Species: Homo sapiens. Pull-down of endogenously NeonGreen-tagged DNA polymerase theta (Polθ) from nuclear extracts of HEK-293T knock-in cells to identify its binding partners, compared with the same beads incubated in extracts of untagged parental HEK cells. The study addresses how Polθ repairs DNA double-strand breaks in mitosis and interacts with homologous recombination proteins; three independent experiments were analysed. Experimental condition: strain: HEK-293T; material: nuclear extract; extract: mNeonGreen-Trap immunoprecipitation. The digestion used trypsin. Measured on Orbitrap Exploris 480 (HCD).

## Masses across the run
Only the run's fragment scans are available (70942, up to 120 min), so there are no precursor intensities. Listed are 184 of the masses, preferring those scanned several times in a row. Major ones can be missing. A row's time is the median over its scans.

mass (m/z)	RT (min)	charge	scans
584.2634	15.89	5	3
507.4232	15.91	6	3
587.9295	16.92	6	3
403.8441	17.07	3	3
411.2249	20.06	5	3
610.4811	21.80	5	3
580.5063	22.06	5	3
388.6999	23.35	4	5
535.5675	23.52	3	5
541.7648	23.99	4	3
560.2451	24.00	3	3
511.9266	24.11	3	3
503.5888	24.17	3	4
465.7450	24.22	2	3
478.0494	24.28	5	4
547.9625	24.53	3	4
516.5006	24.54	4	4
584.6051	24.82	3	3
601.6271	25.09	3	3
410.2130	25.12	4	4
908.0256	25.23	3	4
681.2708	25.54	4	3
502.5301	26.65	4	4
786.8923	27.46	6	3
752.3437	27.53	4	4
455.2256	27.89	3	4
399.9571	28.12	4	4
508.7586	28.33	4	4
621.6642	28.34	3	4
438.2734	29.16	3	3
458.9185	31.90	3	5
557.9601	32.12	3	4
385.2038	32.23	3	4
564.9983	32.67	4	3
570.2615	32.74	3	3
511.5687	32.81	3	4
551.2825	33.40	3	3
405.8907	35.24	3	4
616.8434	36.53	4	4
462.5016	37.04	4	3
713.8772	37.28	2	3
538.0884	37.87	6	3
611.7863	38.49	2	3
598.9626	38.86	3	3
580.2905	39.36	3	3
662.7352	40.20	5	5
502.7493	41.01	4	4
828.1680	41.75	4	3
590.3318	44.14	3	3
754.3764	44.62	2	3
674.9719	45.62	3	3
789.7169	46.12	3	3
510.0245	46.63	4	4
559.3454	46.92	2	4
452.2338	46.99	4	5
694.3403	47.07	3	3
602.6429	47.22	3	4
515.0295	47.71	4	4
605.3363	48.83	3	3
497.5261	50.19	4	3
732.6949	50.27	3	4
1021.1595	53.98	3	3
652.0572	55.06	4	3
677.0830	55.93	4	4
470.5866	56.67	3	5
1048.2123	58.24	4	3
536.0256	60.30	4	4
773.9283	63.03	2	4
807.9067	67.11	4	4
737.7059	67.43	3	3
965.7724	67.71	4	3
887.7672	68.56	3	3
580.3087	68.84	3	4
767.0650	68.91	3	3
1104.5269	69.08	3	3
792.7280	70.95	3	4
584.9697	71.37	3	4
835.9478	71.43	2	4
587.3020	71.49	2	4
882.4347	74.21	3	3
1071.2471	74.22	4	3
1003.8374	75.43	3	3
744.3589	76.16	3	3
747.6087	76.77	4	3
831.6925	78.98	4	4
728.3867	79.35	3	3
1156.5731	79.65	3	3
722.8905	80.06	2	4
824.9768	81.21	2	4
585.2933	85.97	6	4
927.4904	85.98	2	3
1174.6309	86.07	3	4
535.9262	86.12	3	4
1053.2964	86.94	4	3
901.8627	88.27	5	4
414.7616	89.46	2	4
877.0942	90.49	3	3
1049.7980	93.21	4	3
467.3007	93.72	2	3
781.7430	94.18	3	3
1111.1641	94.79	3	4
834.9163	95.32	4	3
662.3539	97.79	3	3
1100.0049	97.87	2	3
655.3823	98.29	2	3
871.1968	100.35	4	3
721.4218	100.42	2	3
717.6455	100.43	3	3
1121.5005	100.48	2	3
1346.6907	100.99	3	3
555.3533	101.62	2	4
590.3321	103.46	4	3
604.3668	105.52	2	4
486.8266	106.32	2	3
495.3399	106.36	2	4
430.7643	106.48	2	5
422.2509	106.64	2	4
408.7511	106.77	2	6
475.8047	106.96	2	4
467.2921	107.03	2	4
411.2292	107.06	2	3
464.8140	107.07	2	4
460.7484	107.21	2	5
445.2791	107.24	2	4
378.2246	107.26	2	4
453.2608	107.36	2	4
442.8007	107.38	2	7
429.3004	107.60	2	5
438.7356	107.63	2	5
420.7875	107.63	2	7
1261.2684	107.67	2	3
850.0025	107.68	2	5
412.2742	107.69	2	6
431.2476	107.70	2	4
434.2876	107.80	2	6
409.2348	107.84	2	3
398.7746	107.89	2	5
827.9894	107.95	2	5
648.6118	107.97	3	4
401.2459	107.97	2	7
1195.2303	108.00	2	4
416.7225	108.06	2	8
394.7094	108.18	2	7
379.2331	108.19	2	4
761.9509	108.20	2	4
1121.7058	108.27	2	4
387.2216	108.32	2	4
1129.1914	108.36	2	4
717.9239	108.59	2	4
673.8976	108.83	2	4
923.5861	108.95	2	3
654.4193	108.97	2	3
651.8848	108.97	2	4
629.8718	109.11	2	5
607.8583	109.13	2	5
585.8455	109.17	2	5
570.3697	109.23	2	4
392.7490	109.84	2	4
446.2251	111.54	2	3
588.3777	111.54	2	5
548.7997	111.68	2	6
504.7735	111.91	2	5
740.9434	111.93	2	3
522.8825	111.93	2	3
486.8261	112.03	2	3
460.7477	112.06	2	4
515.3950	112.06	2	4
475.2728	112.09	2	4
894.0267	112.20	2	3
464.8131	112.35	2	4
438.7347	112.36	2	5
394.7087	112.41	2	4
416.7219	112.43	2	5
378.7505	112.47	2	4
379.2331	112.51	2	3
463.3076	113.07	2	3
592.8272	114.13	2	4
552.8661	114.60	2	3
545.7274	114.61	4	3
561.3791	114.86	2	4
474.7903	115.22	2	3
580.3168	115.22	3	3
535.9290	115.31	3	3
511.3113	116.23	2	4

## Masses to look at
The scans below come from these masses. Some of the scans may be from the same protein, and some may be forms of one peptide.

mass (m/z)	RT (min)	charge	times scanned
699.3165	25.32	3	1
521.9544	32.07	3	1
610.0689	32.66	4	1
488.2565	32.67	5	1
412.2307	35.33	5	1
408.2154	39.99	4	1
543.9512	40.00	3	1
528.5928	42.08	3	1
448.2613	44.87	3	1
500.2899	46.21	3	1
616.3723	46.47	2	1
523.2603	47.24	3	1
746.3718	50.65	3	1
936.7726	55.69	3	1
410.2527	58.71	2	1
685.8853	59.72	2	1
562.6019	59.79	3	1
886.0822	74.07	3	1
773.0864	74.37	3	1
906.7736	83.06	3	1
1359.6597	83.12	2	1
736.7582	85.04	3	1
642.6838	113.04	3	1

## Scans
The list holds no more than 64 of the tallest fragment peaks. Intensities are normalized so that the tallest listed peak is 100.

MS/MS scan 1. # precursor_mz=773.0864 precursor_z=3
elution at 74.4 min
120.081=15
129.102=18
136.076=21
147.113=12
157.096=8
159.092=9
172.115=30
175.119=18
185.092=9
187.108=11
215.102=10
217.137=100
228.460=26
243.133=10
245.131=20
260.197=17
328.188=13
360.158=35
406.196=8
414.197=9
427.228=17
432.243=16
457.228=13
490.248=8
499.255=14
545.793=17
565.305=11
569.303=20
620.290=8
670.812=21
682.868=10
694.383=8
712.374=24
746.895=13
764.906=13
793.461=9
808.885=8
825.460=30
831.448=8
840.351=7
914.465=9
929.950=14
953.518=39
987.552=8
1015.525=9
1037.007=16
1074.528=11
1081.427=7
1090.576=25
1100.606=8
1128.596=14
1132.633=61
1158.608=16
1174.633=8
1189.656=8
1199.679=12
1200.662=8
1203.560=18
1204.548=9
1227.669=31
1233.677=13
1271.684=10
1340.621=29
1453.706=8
Plausible peptides: {"LDRQTQATTLVHQIFGGYLR": 0.90}
Source protein: Ubiquitin carboxyl-terminal hydrolase 36 (USP36, Q9P275)
Ions assigned:
120.081=15 immonium F
129.102=18 ?
136.076=21 immonium Y
147.113=12 ?
157.096=8 ?
159.092=9 ?
172.115=30 ?
175.119=18 y1
185.092=9 ?
187.108=11 ?
215.102=10 ?
217.137=100 ?
228.460=26 ?
243.133=10 ?
245.131=20 ?
260.197=17 ?
328.188=13 ?
360.158=35 ?
406.196=8 ?
414.197=9 ?
427.228=17 ?
432.243=16 ?
457.228=13 ?
490.248=8 ?
499.255=14 b9-H2O++
545.793=17 y9++
565.305=11 y5
569.303=20 ?
620.290=8 ?
670.812=21 ?
682.868=10 b12++
694.383=8 ?
712.374=24 y6
746.895=13 b13++
764.906=13 ?
793.461=9 ?
808.885=8 ?
825.460=30 y7
831.448=8 ?
840.351=7 ?
914.465=9 b8
929.950=14 ?
953.518=39 y8
987.552=8 ?
1015.525=9 b9
1037.007=16 ?
1074.528=11 ?
1081.427=7 ?
1090.576=25 y9
1100.606=8 a10
1128.596=14 b10
1132.633=61 ?
1158.608=16 ?
1174.633=8 ?
1189.656=8 y10
1199.679=12 a11
1200.662=8 ?
1203.560=18 ?
1204.548=9 ?
1227.669=31 b11
1233.677=13 ?
1271.684=10 ?
1340.621=29 ?
1453.706=8 ?
Further peaks fit a co-eluting peptide: MLDVLEYIHENEYVHGDIK (3+, m/z 773.05): y1 147.113, b2 245.131, y2 260.197, b3 360.158, y4 432.243, y5 569.303, y10 1203.560, y11 1340.621, y12 1453.706

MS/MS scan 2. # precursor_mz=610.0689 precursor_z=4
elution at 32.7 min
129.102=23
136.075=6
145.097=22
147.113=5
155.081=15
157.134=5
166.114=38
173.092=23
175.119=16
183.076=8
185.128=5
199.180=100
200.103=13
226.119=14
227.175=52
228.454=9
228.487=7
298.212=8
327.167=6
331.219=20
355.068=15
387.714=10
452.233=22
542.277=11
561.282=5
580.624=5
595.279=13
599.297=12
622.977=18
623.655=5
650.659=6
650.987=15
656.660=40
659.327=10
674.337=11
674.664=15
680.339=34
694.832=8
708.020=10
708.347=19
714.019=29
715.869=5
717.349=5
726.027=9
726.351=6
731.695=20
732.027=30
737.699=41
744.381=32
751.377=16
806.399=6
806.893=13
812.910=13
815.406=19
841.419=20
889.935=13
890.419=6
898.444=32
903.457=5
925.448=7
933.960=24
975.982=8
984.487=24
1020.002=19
Plausible peptides: {"LLATATANGHGLKGNDESAGLDRR": 0.99}
Source protein: Ubiquitin carboxyl-terminal hydrolase 36 (USP36, Q9P275)
Ions assigned:
129.102=23 ?
136.075=6 ?
145.097=22 int(AT-CO)
147.113=5 ?
155.081=15 int(AT-H2O)
157.134=5 int(LA-CO)
166.114=38 y2++
173.092=23 int(AT)
175.119=16 y1
183.076=8 ?
185.128=5 int(LA)
199.180=100 a2
200.103=13 ?
226.119=14 ?
227.175=52 b2
228.454=9 ?
228.487=7 ?
298.212=8 b3
327.167=6 ?
331.219=20 y2
355.068=15 ?
387.714=10 y7++
452.233=22 y8++
542.277=11 y15+++
561.282=5 y16+++
580.624=5 ?
595.279=13 y11++
599.297=12 y17+++
622.977=18 y18+++
623.655=5 ?
650.659=6 ?
650.987=15 ?
656.660=40 y19+++
659.327=10 y12++
674.337=11 ?
674.664=15 ?
680.339=34 y20+++
694.832=8 ?
708.020=10 ?
708.347=19 ?
714.019=29 y21+++
715.869=5 y13++
717.349=5 ?
726.027=9 ?
726.351=6 ?
731.695=20 ?
732.027=30 ?
737.699=41 y22+++
744.381=32 y14++
751.377=16 ?
806.399=6 ?
806.893=13 ?
812.910=13 y15++
815.406=19 ?
841.419=20 y16++
889.935=13 y17-NH3++
890.419=6 ?
898.444=32 y17++
903.457=5 y8
925.448=7 y18-NH3++
933.960=24 y18++
975.982=8 ?
984.487=24 y19++
1020.002=19 y20++

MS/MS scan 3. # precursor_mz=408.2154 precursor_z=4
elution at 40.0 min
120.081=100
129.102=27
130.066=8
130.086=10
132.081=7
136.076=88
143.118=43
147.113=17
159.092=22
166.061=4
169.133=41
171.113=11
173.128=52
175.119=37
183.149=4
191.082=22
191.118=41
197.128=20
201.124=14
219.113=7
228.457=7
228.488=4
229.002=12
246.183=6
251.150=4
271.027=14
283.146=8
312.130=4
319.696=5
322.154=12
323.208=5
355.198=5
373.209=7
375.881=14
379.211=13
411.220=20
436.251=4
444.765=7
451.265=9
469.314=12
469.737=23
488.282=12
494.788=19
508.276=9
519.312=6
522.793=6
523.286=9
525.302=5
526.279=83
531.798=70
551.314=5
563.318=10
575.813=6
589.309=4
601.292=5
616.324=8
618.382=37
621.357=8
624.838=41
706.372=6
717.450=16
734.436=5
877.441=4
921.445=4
Plausible peptides: {"AFYWSSHLIGHRR": 0.99}
Source protein: Zinc finger protein 852 (ZNF852, Q6ZMS4)
Ions assigned:
120.081=100 immonium F
129.102=27 ?
130.066=8 ?
130.086=10 ?
132.081=7 ?
136.076=88 immonium Y
143.118=43 int(IG-CO)
147.113=17 ?
159.092=22 immonium W
166.061=4 ?
169.133=41 ?
171.113=11 int(IG)
173.128=52 ?
175.119=37 y1
183.149=4 ?
191.082=22 ?
191.118=41 a2
197.128=20 ?
201.124=14 ?
219.113=7 b2
228.457=7 ?
228.488=4 ?
229.002=12 ?
246.183=6 ?
251.150=4 int(HL)
271.027=14 ?
283.146=8 ?
312.130=4 int(SSH)
319.696=5 y5++
322.154=12 ?
323.208=5 ?
355.198=5 ?
373.209=7 ?
375.881=14 ?
379.211=13 ?
411.220=20 ?
436.251=4 y7-NH3++
444.765=7 y7++
451.265=9 int(SHLI)
469.314=12 ?
469.737=23 ?
488.282=12 y8++
494.788=19 ?
508.276=9 y4-NH3
519.312=6 ?
522.793=6 y9-H2O++
523.286=9 y9-NH3++
525.302=5 y4
526.279=83 ?
531.798=70 y9++
551.314=5 ?
563.318=10 ?
575.813=6 ?
589.309=4 ?
601.292=5 ?
616.324=8 y10-NH3++
618.382=37 ?
621.357=8 y5-NH3
624.838=41 y10++
706.372=6 y11++
717.450=16 ?
734.436=5 y6-NH3
877.441=4 ?
921.445=4 ?

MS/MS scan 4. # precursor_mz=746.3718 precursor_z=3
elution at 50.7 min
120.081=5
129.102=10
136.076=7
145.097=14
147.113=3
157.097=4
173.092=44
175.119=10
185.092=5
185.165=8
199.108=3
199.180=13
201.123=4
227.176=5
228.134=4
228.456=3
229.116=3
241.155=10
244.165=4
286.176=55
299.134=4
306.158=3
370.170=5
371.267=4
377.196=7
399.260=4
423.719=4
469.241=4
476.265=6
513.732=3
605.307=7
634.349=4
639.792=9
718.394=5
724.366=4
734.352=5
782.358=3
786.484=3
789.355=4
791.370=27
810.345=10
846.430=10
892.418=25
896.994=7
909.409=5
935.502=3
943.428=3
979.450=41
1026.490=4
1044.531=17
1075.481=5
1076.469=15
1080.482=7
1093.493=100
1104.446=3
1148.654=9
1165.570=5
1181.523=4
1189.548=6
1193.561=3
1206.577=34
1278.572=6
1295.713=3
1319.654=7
Plausible peptides: {"YNRFSGGPSNLPTPDVTTGTR": 0.90}
Source protein: E3 ubiquitin-protein ligase TRAF7 (TRAF7, Q6Q0C0)
Ions assigned:
120.081=5 immonium F
129.102=10 ?
136.076=7 immonium Y
145.097=14 ?
147.113=3 ?
157.097=4 ?
173.092=44 ?
175.119=10 y1
185.092=5 ?
185.165=8 ?
199.108=3 ?
199.180=13 ?
201.123=4 ?
227.176=5 ?
228.134=4 ?
228.456=3 ?
229.116=3 ?
241.155=10 ?
244.165=4 ?
286.176=55 ?
299.134=4 ?
306.158=3 ?
370.170=5 ?
371.267=4 ?
377.196=7 ?
399.260=4 ?
423.719=4 y8++
469.241=4 ?
476.265=6 ?
513.732=3 ?
605.307=7 ?
634.349=4 y6
639.792=9 ?
718.394=5 ?
724.366=4 ?
734.352=5 ?
782.358=3 b7
786.484=3 ?
789.355=4 ?
791.370=27 ?
810.345=10 ?
846.430=10 y8
892.418=25 ?
896.994=7 ?
909.409=5 ?
935.502=3 ?
943.428=3 ?
979.450=41 ?
1026.490=4 ?
1044.531=17 y10
1075.481=5 ?
1076.469=15 ?
1080.482=7 b10
1093.493=100 ?
1104.446=3 ?
1148.654=9 ?
1165.570=5 a11
1181.523=4 ?
1189.548=6 ?
1193.561=3 b11
1206.577=34 ?
1278.572=6 ?
1295.713=3 ?
1319.654=7 ?
Further peaks fit a co-eluting peptide: TALINSTGEEVAMR (2+, m/z 746.38): b2 173.092, b3 286.176, y2 306.158, y3 377.196, b4 399.260, y4 476.265, y5 605.307, y6 734.352, y7 791.370, y8 892.418, y9 979.450, y10 1093.493, y11 1206.577, y12 1319.654

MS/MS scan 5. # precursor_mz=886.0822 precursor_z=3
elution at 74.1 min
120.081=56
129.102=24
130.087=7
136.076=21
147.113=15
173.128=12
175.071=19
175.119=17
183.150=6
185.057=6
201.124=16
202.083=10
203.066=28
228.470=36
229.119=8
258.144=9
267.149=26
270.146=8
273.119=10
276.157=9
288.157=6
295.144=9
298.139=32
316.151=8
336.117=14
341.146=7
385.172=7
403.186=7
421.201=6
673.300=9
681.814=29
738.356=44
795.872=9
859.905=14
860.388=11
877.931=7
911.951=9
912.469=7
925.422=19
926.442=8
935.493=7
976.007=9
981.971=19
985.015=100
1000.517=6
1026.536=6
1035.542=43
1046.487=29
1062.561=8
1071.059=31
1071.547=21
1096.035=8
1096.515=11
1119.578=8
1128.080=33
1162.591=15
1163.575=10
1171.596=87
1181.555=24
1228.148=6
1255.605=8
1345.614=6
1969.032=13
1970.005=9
Plausible peptides: {"FFGNVELMQDLPPASSSCPSMSRR": 0.90}
Source protein: UPF0688 protein C1orf174 (C1orf174, Q8IYL3)
Ions assigned:
120.081=56 immonium F
129.102=24 ?
130.087=7 ?
136.076=21 ?
147.113=15 ?
173.128=12 ?
175.071=19 ?
175.119=17 y1
183.150=6 ?
185.057=6 ?
201.124=16 ?
202.083=10 ?
203.066=28 ?
228.470=36 ?
229.119=8 ?
258.144=9 ?
267.149=26 a2
270.146=8 ?
273.119=10 ?
276.157=9 ?
288.157=6 ?
295.144=9 b2
298.139=32 ?
316.151=8 ?
336.117=14 ?
341.146=7 ?
385.172=7 ?
403.186=7 ?
421.201=6 ?
673.300=9 y13-NH3++
681.814=29 y13++
738.356=44 y14++
795.872=9 y15++
859.905=14 y16++
860.388=11 ?
877.931=7 ?
911.951=9 ?
912.469=7 ?
925.422=19 y17++
926.442=8 ?
935.493=7 ?
976.007=9 ?
981.971=19 y18++
985.015=100 ?
1000.517=6 ?
1026.536=6 ?
1035.542=43 ?
1046.487=29 y19++
1062.561=8 ?
1071.059=31 ?
1071.547=21 ?
1096.035=8 y20++
1096.515=11 ?
1119.578=8 ?
1128.080=33 ?
1162.591=15 ?
1163.575=10 ?
1171.596=87 ?
1181.555=24 y22++
1228.148=6 ?
1255.605=8 ?
1345.614=6 y13-NH3
1969.032=13 ?
1970.005=9 ?

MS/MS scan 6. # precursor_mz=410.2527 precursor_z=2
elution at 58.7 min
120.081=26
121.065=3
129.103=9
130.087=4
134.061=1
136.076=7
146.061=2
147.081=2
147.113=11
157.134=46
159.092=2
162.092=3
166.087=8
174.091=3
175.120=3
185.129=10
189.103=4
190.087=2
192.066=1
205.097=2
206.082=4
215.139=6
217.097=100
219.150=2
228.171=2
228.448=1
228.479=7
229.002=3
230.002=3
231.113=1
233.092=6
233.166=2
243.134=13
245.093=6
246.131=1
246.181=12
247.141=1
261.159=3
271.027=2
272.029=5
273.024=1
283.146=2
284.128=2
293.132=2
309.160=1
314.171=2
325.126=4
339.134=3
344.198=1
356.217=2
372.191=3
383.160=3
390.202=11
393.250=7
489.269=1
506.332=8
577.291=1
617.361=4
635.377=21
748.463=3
Plausible peptides: {"ALELFVK": 0.99}
Source protein: Ubiquitin carboxyl-terminal hydrolase 36 (USP36, Q9P275)
Ions assigned:
120.081=26 immonium F
121.065=3 ?
129.103=9 y1-H2O
130.087=4 y1-NH3
134.061=1 ?
136.076=7 ?
146.061=2 ?
147.081=2 ?
147.113=11 y1
157.134=46 a2
159.092=2 ?
162.092=3 ?
166.087=8 ?
174.091=3 ?
175.120=3 ?
185.129=10 b2
189.103=4 ?
190.087=2 ?
192.066=1 ?
205.097=2 ?
206.082=4 ?
215.139=6 ?
217.097=100 ?
219.150=2 ?
228.171=2 y2-H2O
228.448=1 ?
228.479=7 ?
229.002=3 ?
230.002=3 ?
231.113=1 ?
233.092=6 ?
233.166=2 ?
243.134=13 ?
245.093=6 ?
246.131=1 ?
246.181=12 y2
247.141=1 ?
261.159=3 ?
271.027=2 ?
272.029=5 ?
273.024=1 ?
283.146=2 ?
284.128=2 ?
293.132=2 ?
309.160=1 ?
314.171=2 b3
325.126=4 ?
339.134=3 ?
344.198=1 ?
356.217=2 int(LEL)
372.191=3 int(ELF-H2O)
383.160=3 ?
390.202=11 int(ELF)
393.250=7 y3
489.269=1 int(ELFV)
506.332=8 y4
577.291=1 ?
617.361=4 y5-H2O
635.377=21 y5
748.463=3 y6

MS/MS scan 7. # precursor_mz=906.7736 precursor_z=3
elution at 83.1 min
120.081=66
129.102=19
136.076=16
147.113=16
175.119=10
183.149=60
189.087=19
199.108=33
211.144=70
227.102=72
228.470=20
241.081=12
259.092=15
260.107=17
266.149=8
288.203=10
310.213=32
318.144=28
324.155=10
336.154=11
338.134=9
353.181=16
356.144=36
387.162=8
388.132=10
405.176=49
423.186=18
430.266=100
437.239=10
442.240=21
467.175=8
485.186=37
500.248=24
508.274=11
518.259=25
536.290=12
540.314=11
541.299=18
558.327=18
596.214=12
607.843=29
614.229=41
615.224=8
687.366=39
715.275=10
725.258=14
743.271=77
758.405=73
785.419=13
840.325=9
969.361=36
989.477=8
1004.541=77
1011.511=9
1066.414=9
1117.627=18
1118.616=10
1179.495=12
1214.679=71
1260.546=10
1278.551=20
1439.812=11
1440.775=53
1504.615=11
Plausible peptides: {"STFSLPEEEEEPEPLVFAEQPSVK": 0.99}
Source protein: E3 ubiquitin-protein ligase TRAF7 (TRAF7, Q6Q0C0)
Ions assigned:
120.081=66 immonium F
129.102=19 y1-H2O
136.076=16 ?
147.113=16 y1
175.119=10 ?
183.149=60 int(LP-CO)
189.087=19 b2
199.108=33 int(PE-CO)
211.144=70 int(LP)
227.102=72 int(PE)
228.470=20 ?
241.081=12 int(EE-H2O)
259.092=15 int(EE)
260.107=17 ?
266.149=8 ?
288.203=10 ?
310.213=32 int(PLV)
318.144=28 b3-H2O
324.155=10 int(PEP)
336.154=11 b3
338.134=9 int(PEE-H2O)
353.181=16 ?
356.144=36 int(PEE)
387.162=8 ?
388.132=10 ?
405.176=49 b4-H2O
423.186=18 b4
430.266=100 y4
437.239=10 int(PEPL)
442.240=21 ?
467.175=8 ?
485.186=37 int(PEEE)
500.248=24 ?
508.274=11 ?
518.259=25 b5-H2O
536.290=12 ?
540.314=11 y5-H2O
541.299=18 y5-NH3
558.327=18 y5
596.214=12 ?
607.843=29 y11++
614.229=41 int(PEEEE)
615.224=8 ?
687.366=39 y6
715.275=10 ?
725.258=14 ?
743.271=77 int(PEEEEE)
758.405=73 y7
785.419=13 y14++
840.325=9 ?
969.361=36 ?
989.477=8 ?
1004.541=77 y9
1011.511=9 ?
1066.414=9 ?
1117.627=18 y10
1118.616=10 ?
1179.495=12 ?
1214.679=71 y11
1260.546=10 ?
1278.551=20 ?
1439.812=11 ?
1440.775=53 y13
1504.615=11 ?

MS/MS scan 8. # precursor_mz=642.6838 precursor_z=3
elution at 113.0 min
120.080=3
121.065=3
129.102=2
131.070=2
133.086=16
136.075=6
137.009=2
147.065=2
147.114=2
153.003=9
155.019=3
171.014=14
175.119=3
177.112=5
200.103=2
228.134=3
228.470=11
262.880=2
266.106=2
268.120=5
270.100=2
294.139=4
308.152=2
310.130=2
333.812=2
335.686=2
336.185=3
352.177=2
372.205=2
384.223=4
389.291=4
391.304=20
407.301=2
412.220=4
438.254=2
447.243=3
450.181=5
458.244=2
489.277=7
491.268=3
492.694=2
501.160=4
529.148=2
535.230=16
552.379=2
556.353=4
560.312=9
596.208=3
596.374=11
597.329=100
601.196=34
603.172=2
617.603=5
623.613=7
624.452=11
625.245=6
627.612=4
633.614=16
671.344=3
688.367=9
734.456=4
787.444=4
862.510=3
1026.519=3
Plausible peptides: unidentified

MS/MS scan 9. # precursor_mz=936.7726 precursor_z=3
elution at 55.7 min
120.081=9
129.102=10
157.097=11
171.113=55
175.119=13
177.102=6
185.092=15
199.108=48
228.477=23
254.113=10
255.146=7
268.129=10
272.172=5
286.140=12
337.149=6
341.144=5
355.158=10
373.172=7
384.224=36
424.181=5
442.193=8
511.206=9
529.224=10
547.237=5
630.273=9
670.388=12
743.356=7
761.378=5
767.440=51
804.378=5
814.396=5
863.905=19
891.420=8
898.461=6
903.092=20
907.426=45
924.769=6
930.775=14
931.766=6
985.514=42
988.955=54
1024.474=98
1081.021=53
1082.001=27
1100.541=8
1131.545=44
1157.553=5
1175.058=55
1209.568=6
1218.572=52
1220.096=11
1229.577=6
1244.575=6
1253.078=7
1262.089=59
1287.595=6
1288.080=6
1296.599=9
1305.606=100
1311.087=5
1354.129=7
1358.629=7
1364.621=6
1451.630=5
Plausible peptides: {"TPSSSSTLAYSPRDEEDSMPPISTPR": 0.99}
Source protein: E3 ubiquitin-protein ligase TRAF7 (TRAF7, Q6Q0C0)
Ions assigned:
120.081=9 ?
129.102=10 ?
157.097=11 int(PS-CO)
171.113=55 a2
175.119=13 y1
177.102=6 ?
185.092=15 int(PS)
199.108=48 b2
228.477=23 ?
254.113=10 ?
255.146=7 y2-NH3
268.129=10 b3-H2O
272.172=5 y2
286.140=12 b3
337.149=6 ?
341.144=5 ?
355.158=10 b4-H2O
373.172=7 b4
384.224=36 y7++
424.181=5 ?
442.193=8 b5-H2O
511.206=9 ?
529.224=10 b6-H2O
547.237=5 b6
630.273=9 b7-H2O
670.388=12 y6
743.356=7 b8-H2O
761.378=5 ?
767.440=51 y7
804.378=5 ?
814.396=5 b9-H2O
863.905=19 y15++
891.420=8 ?
898.461=6 ?
903.092=20 y25+++
907.426=45 y16++
924.769=6 ?
930.775=14 precursor-H2O+++
931.766=6 ?
985.514=42 y9
988.955=54 y17++
1024.474=98 y18++
1081.021=53 y19++
1082.001=27 ?
1100.541=8 y10
1131.545=44 y20++
1157.553=5 ?
1175.058=55 y21++
1209.568=6 y22-H2O++
1218.572=52 y22++
1220.096=11 ?
1229.577=6 y11
1244.575=6 ?
1253.078=7 y23-H2O++
1262.089=59 y23++
1287.595=6 ?
1288.080=6 ?
1296.599=9 y24-H2O++
1305.606=100 y24++
1311.087=5 ?
1354.129=7 y25++
1358.629=7 y12
1364.621=6 ?
1451.630=5 ?

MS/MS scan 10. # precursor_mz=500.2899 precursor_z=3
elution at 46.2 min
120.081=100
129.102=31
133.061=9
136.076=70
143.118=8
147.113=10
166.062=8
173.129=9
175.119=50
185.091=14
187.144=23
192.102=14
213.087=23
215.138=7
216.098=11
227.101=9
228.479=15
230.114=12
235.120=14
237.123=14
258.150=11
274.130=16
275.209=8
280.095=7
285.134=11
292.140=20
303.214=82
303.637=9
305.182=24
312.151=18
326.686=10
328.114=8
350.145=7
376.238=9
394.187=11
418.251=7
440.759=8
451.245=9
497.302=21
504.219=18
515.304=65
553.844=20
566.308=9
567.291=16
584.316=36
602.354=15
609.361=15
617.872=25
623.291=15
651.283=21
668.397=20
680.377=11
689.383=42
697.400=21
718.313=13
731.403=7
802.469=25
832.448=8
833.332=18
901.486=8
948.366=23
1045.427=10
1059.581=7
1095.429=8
Plausible peptides: {"KNIGNGIISSPLTGK": 0.90}
Source protein: Ubiquitin carboxyl-terminal hydrolase 36 (USP36, Q9P275)
Ions assigned:
120.081=100 ?
129.102=31 y1-H2O
133.061=9 ?
136.076=70 ?
143.118=8 ?
147.113=10 y1
166.062=8 ?
173.129=9 ?
175.119=50 ?
185.091=14 ?
187.144=23 ?
192.102=14 ?
213.087=23 ?
215.138=7 ?
216.098=11 ?
227.101=9 ?
228.479=15 ?
230.114=12 ?
235.120=14 ?
237.123=14 ?
258.150=11 ?
274.130=16 ?
275.209=8 ?
280.095=7 ?
285.134=11 ?
292.140=20 ?
303.214=82 ?
303.637=9 ?
305.182=24 y3
312.151=18 ?
326.686=10 ?
328.114=8 ?
350.145=7 ?
376.238=9 ?
394.187=11 ?
418.251=7 ?
440.759=8 ?
451.245=9 ?
497.302=21 ?
504.219=18 ?
515.304=65 ?
553.844=20 ?
566.308=9 b6-H2O
567.291=16 b6-NH3
584.316=36 b6
602.354=15 y6
609.361=15 ?
617.872=25 ?
623.291=15 ?
651.283=21 ?
668.397=20 ?
680.377=11 b7-NH3
689.383=42 y7
697.400=21 b7
718.313=13 ?
731.403=7 ?
802.469=25 y8
832.448=8 ?
833.332=18 ?
901.486=8 ?
948.366=23 ?
1045.427=10 ?
1059.581=7 ?
1095.429=8 ?

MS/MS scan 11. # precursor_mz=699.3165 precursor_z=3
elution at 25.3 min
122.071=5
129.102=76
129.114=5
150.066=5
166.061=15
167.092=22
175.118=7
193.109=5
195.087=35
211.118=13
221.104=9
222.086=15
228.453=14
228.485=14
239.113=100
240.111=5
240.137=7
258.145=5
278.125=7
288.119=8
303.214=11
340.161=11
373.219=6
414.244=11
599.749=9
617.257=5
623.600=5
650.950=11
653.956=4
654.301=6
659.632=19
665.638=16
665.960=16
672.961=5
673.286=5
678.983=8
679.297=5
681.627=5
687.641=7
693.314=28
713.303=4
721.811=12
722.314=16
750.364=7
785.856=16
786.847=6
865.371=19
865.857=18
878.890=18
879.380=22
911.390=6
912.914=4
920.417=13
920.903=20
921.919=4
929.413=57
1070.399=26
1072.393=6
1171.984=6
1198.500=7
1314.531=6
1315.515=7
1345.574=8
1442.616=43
Plausible peptides: {"THTGEKPYECKECGAAFS[-18.0106]R": 0.35}
Source protein: Zinc finger protein 852 (ZNF852, Q6ZMS4), if the peptide is right
Ions assigned:
122.071=5 ?
129.102=76 ?
129.114=5 immonium R
150.066=5 ?
166.061=15 ?
167.092=22 ?
175.118=7 y1
193.109=5 ?
195.087=35 ?
211.118=13 a2
221.104=9 b2-H2O
222.086=15 ?
228.453=14 ?
228.485=14 ?
239.113=100 b2
240.111=5 ?
240.137=7 ?
258.145=5 int(EK)
278.125=7 ?
288.119=8 int(TGE)
303.214=11 ?
340.161=11 b3
373.219=6 ?
414.244=11 ?
599.749=9 ?
617.257=5 ?
623.600=5 ?
650.950=11 ?
653.956=4 ?
654.301=6 ?
659.632=19 ?
665.638=16 ?
665.960=16 ?
672.961=5 ?
673.286=5 y12++
678.983=8 ?
679.297=5 ?
681.627=5 ?
687.641=7 ?
693.314=28 y7
713.303=4 y13-NH3++
721.811=12 y13++
722.314=16 y13++ iso1
750.364=7 ?
785.856=16 y14++
786.847=6 ?
865.371=19 ?
865.857=18 ?
878.890=18 y16++
879.380=22 ?
911.390=6 ?
912.914=4 ?
920.417=13 y17-H2O++
920.903=20 y17-NH3++
921.919=4 ?
929.413=57 y17++
1070.399=26 ?
1072.393=6 ?
1171.984=6 ?
1198.500=7 ?
1314.531=6 ?
1315.515=7 ?
1345.574=8 y12
1442.616=43 y13

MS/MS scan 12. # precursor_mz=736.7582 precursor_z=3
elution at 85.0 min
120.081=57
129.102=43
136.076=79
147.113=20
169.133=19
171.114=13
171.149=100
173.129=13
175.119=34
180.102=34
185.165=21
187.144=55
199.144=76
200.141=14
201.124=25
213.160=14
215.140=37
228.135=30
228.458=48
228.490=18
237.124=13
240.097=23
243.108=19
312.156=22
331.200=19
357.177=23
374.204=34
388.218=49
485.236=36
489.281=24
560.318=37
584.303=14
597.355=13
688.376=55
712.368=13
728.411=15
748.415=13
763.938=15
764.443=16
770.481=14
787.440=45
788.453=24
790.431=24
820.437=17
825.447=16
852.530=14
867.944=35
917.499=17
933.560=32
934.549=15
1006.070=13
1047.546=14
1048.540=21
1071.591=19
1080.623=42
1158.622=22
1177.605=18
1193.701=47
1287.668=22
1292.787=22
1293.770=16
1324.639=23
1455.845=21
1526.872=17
Plausible peptides: {"VVLNQQAYVLFYLRIPGSK": 0.99}
Source protein: Ubiquitin carboxyl-terminal hydrolase 36 (USP36, Q9P275)
Ions assigned:
120.081=57 immonium F
129.102=43 y1-H2O
136.076=79 immonium Y
147.113=20 y1
169.133=19 ?
171.114=13 ?
171.149=100 a2
173.129=13 ?
175.119=34 ?
180.102=34 ?
185.165=21 ?
187.144=55 ?
199.144=76 b2
200.141=14 ?
201.124=25 ?
213.160=14 ?
215.140=37 ?
228.135=30 ?
228.458=48 ?
228.490=18 ?
237.124=13 ?
240.097=23 ?
243.108=19 ?
312.156=22 ?
331.200=19 ?
357.177=23 ?
374.204=34 ?
388.218=49 y4
485.236=36 ?
489.281=24 ?
560.318=37 ?
584.303=14 ?
597.355=13 y10++
688.376=55 ?
712.368=13 ?
728.411=15 y12++
748.415=13 ?
763.938=15 y13++
764.443=16 y13++ iso1
770.481=14 y7
787.440=45 ?
788.453=24 ?
790.431=24 ?
820.437=17 ?
825.447=16 ?
852.530=14 ?
867.944=35 ?
917.499=17 ?
933.560=32 y8
934.549=15 ?
1006.070=13 ?
1047.546=14 ?
1048.540=21 ?
1071.591=19 ?
1080.623=42 y9
1158.622=22 ?
1177.605=18 ?
1193.701=47 y10
1287.668=22 ?
1292.787=22 y11
1293.770=16 ?
1324.639=23 ?
1455.845=21 y12
1526.872=17 y13

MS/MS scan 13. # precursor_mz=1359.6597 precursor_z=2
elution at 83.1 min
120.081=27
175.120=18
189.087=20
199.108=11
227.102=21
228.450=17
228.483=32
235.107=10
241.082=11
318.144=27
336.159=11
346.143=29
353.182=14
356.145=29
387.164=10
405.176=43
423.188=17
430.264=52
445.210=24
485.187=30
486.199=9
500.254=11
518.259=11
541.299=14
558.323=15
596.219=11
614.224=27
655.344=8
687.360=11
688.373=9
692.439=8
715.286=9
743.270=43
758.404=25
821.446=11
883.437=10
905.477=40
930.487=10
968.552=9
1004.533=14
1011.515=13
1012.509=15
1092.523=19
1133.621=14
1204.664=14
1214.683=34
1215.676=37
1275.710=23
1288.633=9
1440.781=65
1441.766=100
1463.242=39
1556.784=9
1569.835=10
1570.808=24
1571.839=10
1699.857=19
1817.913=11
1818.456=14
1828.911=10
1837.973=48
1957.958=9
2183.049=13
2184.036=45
Same neutral mass as scan 7, in a different charge state and at about the same time. Recurring here: scan 7's b4, y4, y5, y6, y7, y9, y11 and y13.
Plausible peptides: {"STFSLPEEEEEPEPLVFAEQPSVK": 0.99}
Source protein: E3 ubiquitin-protein ligase TRAF7 (TRAF7, Q6Q0C0)
Ions assigned:
120.081=27 immonium F
175.120=18 ?
189.087=20 b2
199.108=11 ?
227.102=21 ?
228.450=17 ?
228.483=32 ?
235.107=10 ?
241.082=11 ?
318.144=27 b3-H2O
336.159=11 b3
346.143=29 ?
353.182=14 ?
356.145=29 int(PEE)
387.164=10 ?
405.176=43 b4-H2O
423.188=17 b4
430.264=52 y4
445.210=24 ?
485.187=30 int(PEEE)
486.199=9 ?
500.254=11 ?
518.259=11 b5-H2O
541.299=14 y5-NH3
558.323=15 y5
596.219=11 ?
614.224=27 ?
655.344=8 ?
687.360=11 y6
688.373=9 ?
692.439=8 ?
715.286=9 ?
743.270=43 int(PEEEEE)
758.404=25 y7
821.446=11 ?
883.437=10 ?
905.477=40 y8
930.487=10 ?
968.552=9 ?
1004.533=14 y9
1011.515=13 ?
1012.509=15 ?
1092.523=19 ?
1133.621=14 ?
1204.664=14 ?
1214.683=34 y11
1215.676=37 y11 iso1
1275.710=23 ?
1288.633=9 ?
1440.781=65 y13
1441.766=100 ?
1463.242=39 ?
1556.784=9 ?
1569.835=10 y14
1570.808=24 ?
1571.839=10 ?
1699.857=19 ?
1817.913=11 ?
1818.456=14 ?
1828.911=10 ?
1837.973=48 ?
1957.958=9 ?
2183.049=13 y19
2184.036=45 ?

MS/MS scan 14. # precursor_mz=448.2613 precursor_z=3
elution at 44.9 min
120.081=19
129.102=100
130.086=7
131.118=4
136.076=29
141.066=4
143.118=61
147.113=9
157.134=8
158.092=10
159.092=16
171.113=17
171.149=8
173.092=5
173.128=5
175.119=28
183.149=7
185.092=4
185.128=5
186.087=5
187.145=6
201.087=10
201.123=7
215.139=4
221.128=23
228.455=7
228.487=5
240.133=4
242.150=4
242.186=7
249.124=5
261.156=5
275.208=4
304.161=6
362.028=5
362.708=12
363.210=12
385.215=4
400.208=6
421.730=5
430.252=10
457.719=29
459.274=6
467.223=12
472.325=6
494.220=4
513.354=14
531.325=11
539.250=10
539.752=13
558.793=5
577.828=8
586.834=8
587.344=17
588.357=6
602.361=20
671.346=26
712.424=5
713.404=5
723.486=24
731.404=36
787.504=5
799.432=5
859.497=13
Plausible peptides: {"AVEALKEAGSIVR": 0.99}
Source protein: Disks large homolog 1 (DLG1, Q12959) (or a close relative)
Ions assigned:
120.081=19 ?
129.102=100 ?
130.086=7 ?
131.118=4 ?
136.076=29 ?
141.066=4 ?
143.118=61 a2
147.113=9 ?
157.134=8 ?
158.092=10 y1-NH3
159.092=16 ?
171.113=17 b2
171.149=8 ?
173.092=5 ?
173.128=5 ?
175.119=28 y1
183.149=7 ?
185.092=4 ?
185.128=5 ?
186.087=5 ?
187.145=6 ?
201.087=10 ?
201.123=7 ?
215.139=4 ?
221.128=23 ?
228.455=7 ?
228.487=5 ?
240.133=4 ?
242.150=4 ?
242.186=7 ?
249.124=5 ?
261.156=5 ?
275.208=4 ?
304.161=6 ?
362.028=5 ?
362.708=12 ?
363.210=12 ?
385.215=4 ?
400.208=6 ?
421.730=5 ?
430.252=10 y8++
457.719=29 ?
459.274=6 ?
467.223=12 ?
472.325=6 ?
494.220=4 ?
513.354=14 ?
531.325=11 y5
539.250=10 ?
539.752=13 ?
558.793=5 ?
577.828=8 y11-H2O++
586.834=8 y11++
587.344=17 ?
588.357=6 ?
602.361=20 y6
671.346=26 ?
712.424=5 ?
713.404=5 ?
723.486=24 ?
731.404=36 y7
787.504=5 ?
799.432=5 ?
859.497=13 y8

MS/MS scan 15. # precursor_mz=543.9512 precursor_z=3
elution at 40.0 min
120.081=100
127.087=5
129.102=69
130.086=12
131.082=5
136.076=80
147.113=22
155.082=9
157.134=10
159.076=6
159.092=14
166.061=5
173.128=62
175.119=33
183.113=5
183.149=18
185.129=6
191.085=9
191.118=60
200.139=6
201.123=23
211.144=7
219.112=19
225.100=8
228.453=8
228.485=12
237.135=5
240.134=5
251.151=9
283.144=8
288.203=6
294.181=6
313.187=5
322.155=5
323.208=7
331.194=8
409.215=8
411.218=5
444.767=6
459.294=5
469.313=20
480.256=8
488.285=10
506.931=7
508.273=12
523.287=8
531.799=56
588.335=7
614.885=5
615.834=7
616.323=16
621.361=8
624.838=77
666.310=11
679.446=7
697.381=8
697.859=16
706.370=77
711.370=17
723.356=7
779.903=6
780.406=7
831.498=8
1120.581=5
Same neutral mass as scan 3, at another charge and at about the same time. The peaks in common include scan 3's b2, y1, y7++, y8++, y9++, y10++ and y11++.
Plausible peptides: {"AFYWSSHLIGHRR": 0.99}
Source protein: Zinc finger protein 852 (ZNF852, Q6ZMS4)
Ions assigned:
120.081=100 immonium F
127.087=5 ?
129.102=69 ?
130.086=12 ?
131.082=5 ?
136.076=80 immonium Y
147.113=22 ?
155.082=9 ?
157.134=10 ?
159.076=6 ?
159.092=14 immonium W
166.061=5 ?
173.128=62 ?
175.119=33 y1
183.113=5 ?
183.149=18 ?
185.129=6 ?
191.085=9 ?
191.118=60 a2
200.139=6 ?
201.123=23 ?
211.144=7 ?
219.112=19 b2
225.100=8 int(SH)
228.453=8 ?
228.485=12 ?
237.135=5 ?
240.134=5 ?
251.151=9 int(HL)
283.144=8 ?
288.203=6 ?
294.181=6 ?
313.187=5 ?
322.155=5 ?
323.208=7 ?
331.194=8 ?
409.215=8 ?
411.218=5 ?
444.767=6 y7++
459.294=5 ?
469.313=20 ?
480.256=8 ?
488.285=10 y8++
506.931=7 ?
508.273=12 y4-NH3
523.287=8 y9-NH3++
531.799=56 y9++
588.335=7 ?
614.885=5 ?
615.834=7 y10-H2O++
616.323=16 y10-NH3++
621.361=8 y5-NH3
624.838=77 y10++
666.310=11 ?
679.446=7 ?
697.381=8 ?
697.859=16 y11-NH3++
706.370=77 y11++
711.370=17 ?
723.356=7 ?
779.903=6 y12++
780.406=7 y12++ iso1
831.498=8 ?
1120.581=5 ?

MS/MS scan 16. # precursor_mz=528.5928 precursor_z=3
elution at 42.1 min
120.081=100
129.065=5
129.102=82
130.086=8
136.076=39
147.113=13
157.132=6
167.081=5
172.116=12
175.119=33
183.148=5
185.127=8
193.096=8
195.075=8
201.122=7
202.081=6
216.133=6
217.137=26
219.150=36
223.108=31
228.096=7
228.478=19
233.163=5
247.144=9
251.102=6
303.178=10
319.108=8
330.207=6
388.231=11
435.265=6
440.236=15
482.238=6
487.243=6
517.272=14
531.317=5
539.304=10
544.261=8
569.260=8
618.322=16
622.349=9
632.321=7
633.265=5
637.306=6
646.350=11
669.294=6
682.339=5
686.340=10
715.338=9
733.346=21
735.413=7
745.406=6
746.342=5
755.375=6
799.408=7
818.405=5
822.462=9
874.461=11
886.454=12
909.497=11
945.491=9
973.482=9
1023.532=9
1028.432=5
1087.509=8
Plausible peptides: {"VFSYNSSLM[+15.9949]VHQR": 0.99}
Source protein: Zinc finger protein 852 (ZNF852, Q6ZMS4)
Ions assigned:
120.081=100 immonium F
129.065=5 ?
129.102=82 ?
130.086=8 ?
136.076=39 immonium Y
147.113=13 ?
157.132=6 ?
167.081=5 ?
172.116=12 ?
175.119=33 y1
183.148=5 ?
185.127=8 ?
193.096=8 ?
195.075=8 ?
201.122=7 ?
202.081=6 ?
216.133=6 ?
217.137=26 ?
219.150=36 a2
223.108=31 ?
228.096=7 ?
228.478=19 ?
233.163=5 ?
247.144=9 b2
251.102=6 ?
303.178=10 y2
319.108=8 ?
330.207=6 ?
388.231=11 ?
435.265=6 ?
440.236=15 y3
482.238=6 ?
487.243=6 y8++
517.272=14 ?
531.317=5 ?
539.304=10 y4
544.261=8 y9++
569.260=8 ?
618.322=16 ?
622.349=9 ?
632.321=7 ?
633.265=5 ?
637.306=6 ?
646.350=11 ?
669.294=6 ?
682.339=5 ?
686.340=10 y5
715.338=9 ?
733.346=21 ?
735.413=7 ?
745.406=6 ?
746.342=5 ?
755.375=6 ?
799.408=7 ?
818.405=5 ?
822.462=9 y7-CH4SO
874.461=11 ?
886.454=12 y7
909.497=11 ?
945.491=9 ?
973.482=9 y8
1023.532=9 y9-CH4SO
1028.432=5 b9-NH3
1087.509=8 ?
Further peaks fit a co-eluting peptide: SKPLFHHFTTAIDTENVR (4+, m/z 529.03): b2 216.133, y3 388.231, y4 517.272, y5 618.322, y6 733.346

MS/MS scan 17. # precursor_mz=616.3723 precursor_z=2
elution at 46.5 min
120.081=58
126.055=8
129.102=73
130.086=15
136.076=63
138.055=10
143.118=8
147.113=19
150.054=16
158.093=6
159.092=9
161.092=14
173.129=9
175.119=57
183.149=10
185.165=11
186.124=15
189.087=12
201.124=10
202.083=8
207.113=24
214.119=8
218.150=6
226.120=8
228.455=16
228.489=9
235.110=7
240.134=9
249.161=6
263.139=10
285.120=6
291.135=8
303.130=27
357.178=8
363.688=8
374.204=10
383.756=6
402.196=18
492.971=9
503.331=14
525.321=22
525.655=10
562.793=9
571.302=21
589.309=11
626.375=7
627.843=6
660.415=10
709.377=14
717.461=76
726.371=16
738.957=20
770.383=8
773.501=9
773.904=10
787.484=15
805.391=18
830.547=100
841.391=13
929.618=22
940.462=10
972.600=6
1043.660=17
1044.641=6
Plausible peptides: {"TSNVLTLSLKR": 0.99}
Source protein: Ubiquitin carboxyl-terminal hydrolase 36 (USP36, Q9P275)
Ions assigned:
120.081=58 ?
126.055=8 ?
129.102=73 ?
130.086=15 ?
136.076=63 ?
138.055=10 ?
143.118=8 ?
147.113=19 ?
150.054=16 ?
158.093=6 y1-NH3
159.092=9 ?
161.092=14 a2
173.129=9 ?
175.119=57 y1
183.149=10 ?
185.165=11 ?
186.124=15 ?
189.087=12 b2
201.124=10 ?
202.083=8 ?
207.113=24 ?
214.119=8 ?
218.150=6 ?
226.120=8 ?
228.455=16 ?
228.489=9 ?
235.110=7 ?
240.134=9 ?
249.161=6 ?
263.139=10 ?
285.120=6 b3-H2O
291.135=8 ?
303.130=27 b3
357.178=8 ?
363.688=8 ?
374.204=10 a4
383.756=6 ?
402.196=18 b4
492.971=9 ?
503.331=14 y4
525.321=22 ?
525.655=10 ?
562.793=9 ?
571.302=21 ?
589.309=11 ?
626.375=7 ?
627.843=6 ?
660.415=10 ?
709.377=14 ?
717.461=76 y6
726.371=16 ?
738.957=20 ?
770.383=8 ?
773.501=9 ?
773.904=10 ?
787.484=15 ?
805.391=18 ?
830.547=100 y7
841.391=13 ?
929.618=22 y8
940.462=10 ?
972.600=6 ?
1043.660=17 y9
1044.641=6 ?

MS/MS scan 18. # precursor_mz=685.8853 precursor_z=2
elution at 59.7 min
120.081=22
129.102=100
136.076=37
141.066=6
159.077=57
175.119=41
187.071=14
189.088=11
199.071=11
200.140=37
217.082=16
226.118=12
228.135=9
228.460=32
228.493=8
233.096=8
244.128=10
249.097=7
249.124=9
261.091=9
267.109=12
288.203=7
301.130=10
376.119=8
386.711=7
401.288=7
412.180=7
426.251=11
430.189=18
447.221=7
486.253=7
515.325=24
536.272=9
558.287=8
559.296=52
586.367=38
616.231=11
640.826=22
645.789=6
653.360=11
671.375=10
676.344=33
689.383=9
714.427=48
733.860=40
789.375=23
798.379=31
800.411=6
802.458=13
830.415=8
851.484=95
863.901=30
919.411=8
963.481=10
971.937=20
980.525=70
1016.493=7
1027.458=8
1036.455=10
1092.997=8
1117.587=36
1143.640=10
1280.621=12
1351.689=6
Plausible peptides: {"NIGNGIISSPLTGK": 0.90}
Source protein: Ubiquitin carboxyl-terminal hydrolase 36 (USP36, Q9P275)
Ions assigned:
120.081=22 ?
129.102=100 y1-H2O
136.076=37 ?
141.066=6 ?
159.077=57 ?
175.119=41 ?
187.071=14 ?
189.088=11 ?
199.071=11 ?
200.140=37 a2
217.082=16 ?
226.118=12 ?
228.135=9 b2
228.460=32 ?
228.493=8 ?
233.096=8 ?
244.128=10 ?
249.097=7 ?
249.124=9 ?
261.091=9 ?
267.109=12 ?
288.203=7 ?
301.130=10 ?
376.119=8 ?
386.711=7 ?
401.288=7 ?
412.180=7 ?
426.251=11 ?
430.189=18 ?
447.221=7 ?
486.253=7 ?
515.325=24 y5
536.272=9 ?
558.287=8 ?
559.296=52 ?
586.367=38 ?
616.231=11 ?
640.826=22 ?
645.789=6 ?
653.360=11 ?
671.375=10 y7-H2O
676.344=33 ?
689.383=9 y7
714.427=48 ?
733.860=40 ?
789.375=23 ?
798.379=31 ?
800.411=6 ?
802.458=13 y8
830.415=8 ?
851.484=95 ?
863.901=30 ?
919.411=8 ?
963.481=10 ?
971.937=20 ?
980.525=70 ?
1016.493=7 ?
1027.458=8 ?
1036.455=10 ?
1092.997=8 ?
1117.587=36 ?
1143.640=10 y12
1280.621=12 ?
1351.689=6 ?

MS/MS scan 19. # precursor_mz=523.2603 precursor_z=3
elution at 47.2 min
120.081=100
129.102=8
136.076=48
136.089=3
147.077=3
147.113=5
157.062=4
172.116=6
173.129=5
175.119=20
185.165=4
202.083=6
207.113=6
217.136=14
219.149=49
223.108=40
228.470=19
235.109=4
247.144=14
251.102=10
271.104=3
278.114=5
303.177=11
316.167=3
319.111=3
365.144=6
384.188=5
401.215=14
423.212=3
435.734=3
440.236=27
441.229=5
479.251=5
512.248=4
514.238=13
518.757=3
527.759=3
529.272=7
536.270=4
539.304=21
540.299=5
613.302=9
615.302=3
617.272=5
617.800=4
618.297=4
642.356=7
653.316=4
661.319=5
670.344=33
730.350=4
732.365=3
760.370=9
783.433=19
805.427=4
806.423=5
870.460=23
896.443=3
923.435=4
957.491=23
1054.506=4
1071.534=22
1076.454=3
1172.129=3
Against scan 16, the neutral mass is about 16.00 Da lighter. Recurring here: scan 16's b2, y1, y2, y3 and y4. Moved by the same mass, divided by the ion's charge: that scan's y5 to 670.344, y7 to 870.460, y8 to 957.491, y8++ to 479.251, y9++ to 536.270.
Plausible peptides: {"VFSYNSSLMVHQR": 0.99}
Source protein: Zinc finger protein 852 (ZNF852, Q6ZMS4)
Ions assigned:
120.081=100 immonium F
129.102=8 ?
136.076=48 immonium Y
136.089=3 ?
147.077=3 ?
147.113=5 ?
157.062=4 ?
172.116=6 ?
173.129=5 ?
175.119=20 y1
185.165=4 ?
202.083=6 int(NS)
207.113=6 int(FS-CO)
217.136=14 ?
219.149=49 a2
223.108=40 int(SY-CO)
228.470=19 ?
235.109=4 int(FS)
247.144=14 b2
251.102=10 int(SY)
271.104=3 ?
278.114=5 int(YN)
303.177=11 y2
316.167=3 b3-H2O
319.111=3 ?
365.144=6 int(SYN)
384.188=5 ?
401.215=14 ?
423.212=3 y3-NH3
435.734=3 y7++
440.236=27 y3
441.229=5 ?
479.251=5 y8++
512.248=4 ?
514.238=13 ?
518.757=3 ?
527.759=3 y9-NH3++
529.272=7 ?
536.270=4 y9++
539.304=21 y4
540.299=5 ?
613.302=9 ?
615.302=3 ?
617.272=5 ?
617.800=4 y10++
618.297=4 y10++ iso1
642.356=7 ?
653.316=4 y5-NH3
661.319=5 y11++
670.344=33 y5
730.350=4 ?
732.365=3 ?
760.370=9 ?
783.433=19 y6
805.427=4 ?
806.423=5 ?
870.460=23 y7
896.443=3 ?
923.435=4 ?
957.491=23 y8
1054.506=4 y9-NH3
1071.534=22 y9
1076.454=3 ?
1172.129=3 ?
Further peaks fit a co-eluting peptide: QRNDVFYLQPER (3+, m/z 522.27): y3 401.215, b4 514.238, y4 529.272, b5 613.302, y5 642.356, b6 760.370, b7 923.435

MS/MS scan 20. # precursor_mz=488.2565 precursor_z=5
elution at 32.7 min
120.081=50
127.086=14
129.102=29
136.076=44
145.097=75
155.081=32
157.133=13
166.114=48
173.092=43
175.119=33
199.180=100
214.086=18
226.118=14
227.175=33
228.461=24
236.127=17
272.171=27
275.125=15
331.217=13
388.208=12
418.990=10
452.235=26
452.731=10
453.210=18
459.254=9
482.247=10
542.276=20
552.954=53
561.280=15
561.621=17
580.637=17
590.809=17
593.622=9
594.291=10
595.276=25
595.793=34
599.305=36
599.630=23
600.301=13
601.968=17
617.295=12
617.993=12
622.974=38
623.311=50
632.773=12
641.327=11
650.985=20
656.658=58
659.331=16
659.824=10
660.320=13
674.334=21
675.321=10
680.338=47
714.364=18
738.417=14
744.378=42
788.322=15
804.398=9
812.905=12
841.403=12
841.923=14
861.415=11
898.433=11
Same neutral mass as scan 2, in a different charge state and at about the same time. The peaks in common include scan 2's y15++, y15+++, y16+++, y17++, y17+++, y18+++, y19+++ and y20+++.
Plausible peptides: {"LLATATANGHGLKGNDESAGLDRR": 0.99}
Source protein: Ubiquitin carboxyl-terminal hydrolase 36 (USP36, Q9P275)
Ions assigned:
120.081=50 ?
127.086=14 ?
129.102=29 ?
136.076=44 ?
145.097=75 ?
155.081=32 ?
157.133=13 ?
166.114=48 y2++
173.092=43 ?
175.119=33 y1
199.180=100 a2
214.086=18 ?
226.118=14 ?
227.175=33 b2
228.461=24 ?
236.127=17 ?
272.171=27 ?
275.125=15 ?
331.217=13 y2
388.208=12 ?
418.990=10 ?
452.235=26 y8++
452.731=10 ?
453.210=18 ?
459.254=9 ?
482.247=10 ?
542.276=20 y15+++
552.954=53 ?
561.280=15 y16+++
561.621=17 ?
580.637=17 ?
590.809=17 ?
593.622=9 ?
594.291=10 ?
595.276=25 y11++
595.793=34 ?
599.305=36 y17+++
599.630=23 ?
600.301=13 ?
601.968=17 ?
617.295=12 ?
617.993=12 ?
622.974=38 y18+++
623.311=50 y18+++ iso1
632.773=12 ?
641.327=11 ?
650.985=20 ?
656.658=58 y19+++
659.331=16 y12++
659.824=10 ?
660.320=13 ?
674.334=21 ?
675.321=10 ?
680.338=47 y20+++
714.364=18 ?
738.417=14 b8-H2O
744.378=42 y14++
788.322=15 ?
804.398=9 y15-NH3++
812.905=12 y15++
841.403=12 ?
841.923=14 ?
861.415=11 ?
898.433=11 y17++

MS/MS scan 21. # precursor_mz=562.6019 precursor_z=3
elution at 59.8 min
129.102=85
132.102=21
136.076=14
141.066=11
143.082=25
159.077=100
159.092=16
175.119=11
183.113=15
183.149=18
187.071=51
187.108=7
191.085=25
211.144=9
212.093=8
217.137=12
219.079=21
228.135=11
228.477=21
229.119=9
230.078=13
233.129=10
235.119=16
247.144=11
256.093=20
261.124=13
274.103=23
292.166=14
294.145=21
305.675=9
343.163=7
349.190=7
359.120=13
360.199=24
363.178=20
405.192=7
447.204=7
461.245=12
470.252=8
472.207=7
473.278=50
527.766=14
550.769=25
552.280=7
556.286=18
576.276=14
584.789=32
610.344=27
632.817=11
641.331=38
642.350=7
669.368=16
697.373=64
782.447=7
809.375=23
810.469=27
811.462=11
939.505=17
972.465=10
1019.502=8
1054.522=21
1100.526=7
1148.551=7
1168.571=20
Plausible peptides: {"DASMLNDELSHINAR": 0.99}
Source protein: E3 ubiquitin-protein ligase TRAF7 (TRAF7, Q6Q0C0)
Ions assigned:
129.102=85 ?
132.102=21 ?
136.076=14 ?
141.066=11 ?
143.082=25 ?
159.077=100 a2
159.092=16 ?
175.119=11 y1
183.113=15 ?
183.149=18 ?
187.071=51 b2
187.108=7 ?
191.085=25 int(SM-CO)
211.144=9 ?
212.093=8 ?
217.137=12 ?
219.079=21 int(SM)
228.135=11 int(LN)
228.477=21 ?
229.119=9 ?
230.078=13 int(ND)
233.129=10 ?
235.119=16 ?
247.144=11 ?
256.093=20 b3-H2O
261.124=13 ?
274.103=23 b3
292.166=14 ?
294.145=21 ?
305.675=9 y5++
343.163=7 int(LND)
349.190=7 y6++
359.120=13 int(NDE)
360.199=24 y3
363.178=20 ?
405.192=7 ?
447.204=7 ?
461.245=12 y8-H2O++
470.252=8 y8++
472.207=7 int(LNDE)
473.278=50 y4
527.766=14 y9++
550.769=25 ?
552.280=7 ?
556.286=18 ?
576.276=14 y10-NH3++
584.789=32 y10++
610.344=27 y5
632.817=11 y11-NH3++
641.331=38 y11++
642.350=7 ?
669.368=16 ?
697.373=64 y6
782.447=7 ?
809.375=23 ?
810.469=27 ?
811.462=11 ?
939.505=17 y8
972.465=10 ?
1019.502=8 ?
1054.522=21 y9
1100.526=7 ?
1148.551=7 ?
1168.571=20 y10

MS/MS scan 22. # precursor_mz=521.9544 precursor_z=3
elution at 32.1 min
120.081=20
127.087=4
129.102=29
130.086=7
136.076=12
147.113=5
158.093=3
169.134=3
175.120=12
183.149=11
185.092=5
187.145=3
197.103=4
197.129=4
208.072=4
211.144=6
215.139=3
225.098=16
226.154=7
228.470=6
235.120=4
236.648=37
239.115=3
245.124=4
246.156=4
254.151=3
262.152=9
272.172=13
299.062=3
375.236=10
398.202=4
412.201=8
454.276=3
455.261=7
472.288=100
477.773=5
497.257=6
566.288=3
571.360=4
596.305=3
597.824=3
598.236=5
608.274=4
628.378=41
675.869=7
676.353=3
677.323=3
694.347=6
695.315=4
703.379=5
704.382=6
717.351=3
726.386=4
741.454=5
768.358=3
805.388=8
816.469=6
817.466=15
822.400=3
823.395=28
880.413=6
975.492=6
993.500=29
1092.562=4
Plausible peptides: {"KPHTTEEIGVPISR": 0.99}
Source protein: Ubiquitin carboxyl-terminal hydrolase 36 (USP36, Q9P275)
Ions assigned:
120.081=20 ?
127.087=4 ?
129.102=29 ?
130.086=7 ?
136.076=12 ?
147.113=5 ?
158.093=3 y1-NH3
169.134=3 int(VP-CO)
175.120=12 y1
183.149=11 int(PI-CO)
185.092=5 ?
187.145=3 ?
197.103=4 ?
197.129=4 int(VP)
208.072=4 ?
211.144=6 int(PI)
215.139=3 ?
225.098=16 ?
226.154=7 b2
228.470=6 ?
235.120=4 int(PH)
236.648=37 y4++
239.115=3 int(HT)
245.124=4 y2-NH3
246.156=4 ?
254.151=3 int(GVP)
262.152=9 y2
272.172=13 ?
299.062=3 ?
375.236=10 y3
398.202=4 ?
412.201=8 b7++
454.276=3 y4-H2O
455.261=7 y4-NH3
472.288=100 y4
477.773=5 ?
497.257=6 b9++
566.288=3 ?
571.360=4 y5
596.305=3 ?
597.824=3 ?
598.236=5 ?
608.274=4 ?
628.378=41 y6
675.869=7 ?
676.353=3 b6-H2O
677.323=3 b6-NH3
694.347=6 b6
695.315=4 ?
703.379=5 ?
704.382=6 ?
717.351=3 ?
726.386=4 ?
741.454=5 y7
768.358=3 ?
805.388=8 b7-H2O
816.469=6 ?
817.466=15 ?
822.400=3 ?
823.395=28 b7
880.413=6 ?
975.492=6 b9-H2O
993.500=29 b9
1092.562=4 b10

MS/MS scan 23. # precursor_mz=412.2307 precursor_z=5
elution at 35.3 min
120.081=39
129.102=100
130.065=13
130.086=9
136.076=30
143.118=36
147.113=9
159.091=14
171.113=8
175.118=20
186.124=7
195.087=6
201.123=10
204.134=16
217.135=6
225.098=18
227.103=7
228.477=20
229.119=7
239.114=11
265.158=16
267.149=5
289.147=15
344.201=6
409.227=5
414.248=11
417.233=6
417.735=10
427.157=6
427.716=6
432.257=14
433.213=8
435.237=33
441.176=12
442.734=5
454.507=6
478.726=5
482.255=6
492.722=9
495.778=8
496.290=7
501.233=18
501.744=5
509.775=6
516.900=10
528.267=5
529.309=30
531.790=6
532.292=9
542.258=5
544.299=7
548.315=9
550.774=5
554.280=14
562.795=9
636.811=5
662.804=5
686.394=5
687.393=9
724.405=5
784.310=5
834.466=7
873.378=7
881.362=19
Plausible peptides: {"KDNRRPDLEIYKPGLSR": 0.90}
Source protein: Telomerase-binding protein EST1A (SMG6, Q86US8)
Ions assigned:
120.081=39 ?
129.102=100 ?
130.065=13 ?
130.086=9 ?
136.076=30 immonium Y
143.118=36 ?
147.113=9 ?
159.091=14 ?
171.113=8 ?
175.118=20 y1
186.124=7 ?
195.087=6 ?
201.123=10 ?
204.134=16 ?
217.135=6 ?
225.098=18 ?
227.103=7 b2-NH3
228.477=20 ?
229.119=7 ?
239.114=11 ?
265.158=16 y5++
267.149=5 ?
289.147=15 ?
344.201=6 ?
409.227=5 ?
414.248=11 y4-H2O
417.233=6 ?
417.735=10 ?
427.157=6 ?
427.716=6 ?
432.257=14 y4
433.213=8 b7-NH3++
435.237=33 ?
441.176=12 ?
442.734=5 ?
454.507=6 ?
478.726=5 ?
482.255=6 ?
492.722=9 ?
495.778=8 ?
496.290=7 ?
501.233=18 ?
501.744=5 ?
509.775=6 ?
516.900=10 ?
528.267=5 ?
529.309=30 y5
531.790=6 ?
532.292=9 ?
542.258=5 ?
544.299=7 ?
548.315=9 ?
550.774=5 ?
554.280=14 b9-NH3++
562.795=9 b9++
636.811=5 ?
662.804=5 ?
686.394=5 ?
687.393=9 ?
724.405=5 ?
784.310=5 ?
834.466=7 ?
873.378=7 ?
881.362=19 ?

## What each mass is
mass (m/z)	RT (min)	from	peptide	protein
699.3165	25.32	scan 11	THTGEKPYECKECGAAFS[-18.0106]R (only a guess)	ZNF852, if the peptide is right
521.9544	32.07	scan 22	KPHTTEEIGVPISR	USP36
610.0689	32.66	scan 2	LLATATANGHGLKGNDESAGLDRR	USP36
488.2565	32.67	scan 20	LLATATANGHGLKGNDESAGLDRR	USP36
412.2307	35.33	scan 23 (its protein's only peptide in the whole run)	KDNRRPDLEIYKPGLSR	SMG6 (rests on one peptide)
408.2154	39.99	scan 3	AFYWSSHLIGHRR	ZNF852
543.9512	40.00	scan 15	AFYWSSHLIGHRR	ZNF852
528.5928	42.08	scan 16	VFSYNSSLM[+15.9949]VHQR	ZNF852
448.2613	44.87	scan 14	AVEALKEAGSIVR	DLG1 (or a close relative)
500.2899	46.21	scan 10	KNIGNGIISSPLTGK	USP36
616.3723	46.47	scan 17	TSNVLTLSLKR	USP36
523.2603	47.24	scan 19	VFSYNSSLMVHQR	ZNF852
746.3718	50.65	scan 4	YNRFSGGPSNLPTPDVTTGTR	TRAF7
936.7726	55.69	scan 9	TPSSSSTLAYSPRDEEDSMPPISTPR	TRAF7
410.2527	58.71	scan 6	ALELFVK	USP36
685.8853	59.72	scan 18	NIGNGIISSPLTGK	USP36
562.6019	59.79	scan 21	DASMLNDELSHINAR	TRAF7
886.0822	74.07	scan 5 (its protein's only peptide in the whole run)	FFGNVELMQDLPPASSSCPSMSRR	C1orf174 (rests on one peptide)
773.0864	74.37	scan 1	LDRQTQATTLVHQIFGGYLR	USP36
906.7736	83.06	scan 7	STFSLPEEEEEPEPLVFAEQPSVK	TRAF7
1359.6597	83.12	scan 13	STFSLPEEEEEPEPLVFAEQPSVK	TRAF7
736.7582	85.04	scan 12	VVLNQQAYVLFYLRIPGSK	USP36
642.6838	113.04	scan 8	unknown	-

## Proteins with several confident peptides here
- Scans 1, 2, 6, 10, 12, 17, 18, 20 and 22: 8 peptides of Ubiquitin carboxyl-terminal hydrolase 36 (USP36, Q9P275). These scans cover residues 231-250, 284-290, 320-330, 409-427, 455-469, 478-491 and 585-608 of its 1123 residues.
- Scans 3, 15, 16 and 19: 2 peptides of Zinc finger protein 852 (ZNF852, Q6ZMS4). These scans cover residues 167-179 and 447-459 of its 543 residues. Scan 11 may belong here too.
- Scans 4, 7, 9, 13 and 21: 4 peptides of E3 ubiquitin-protein ligase TRAF7 (TRAF7, Q6Q0C0). These scans cover residues 9-29, 59-84, 105-128 and 357-371 of its 670 residues.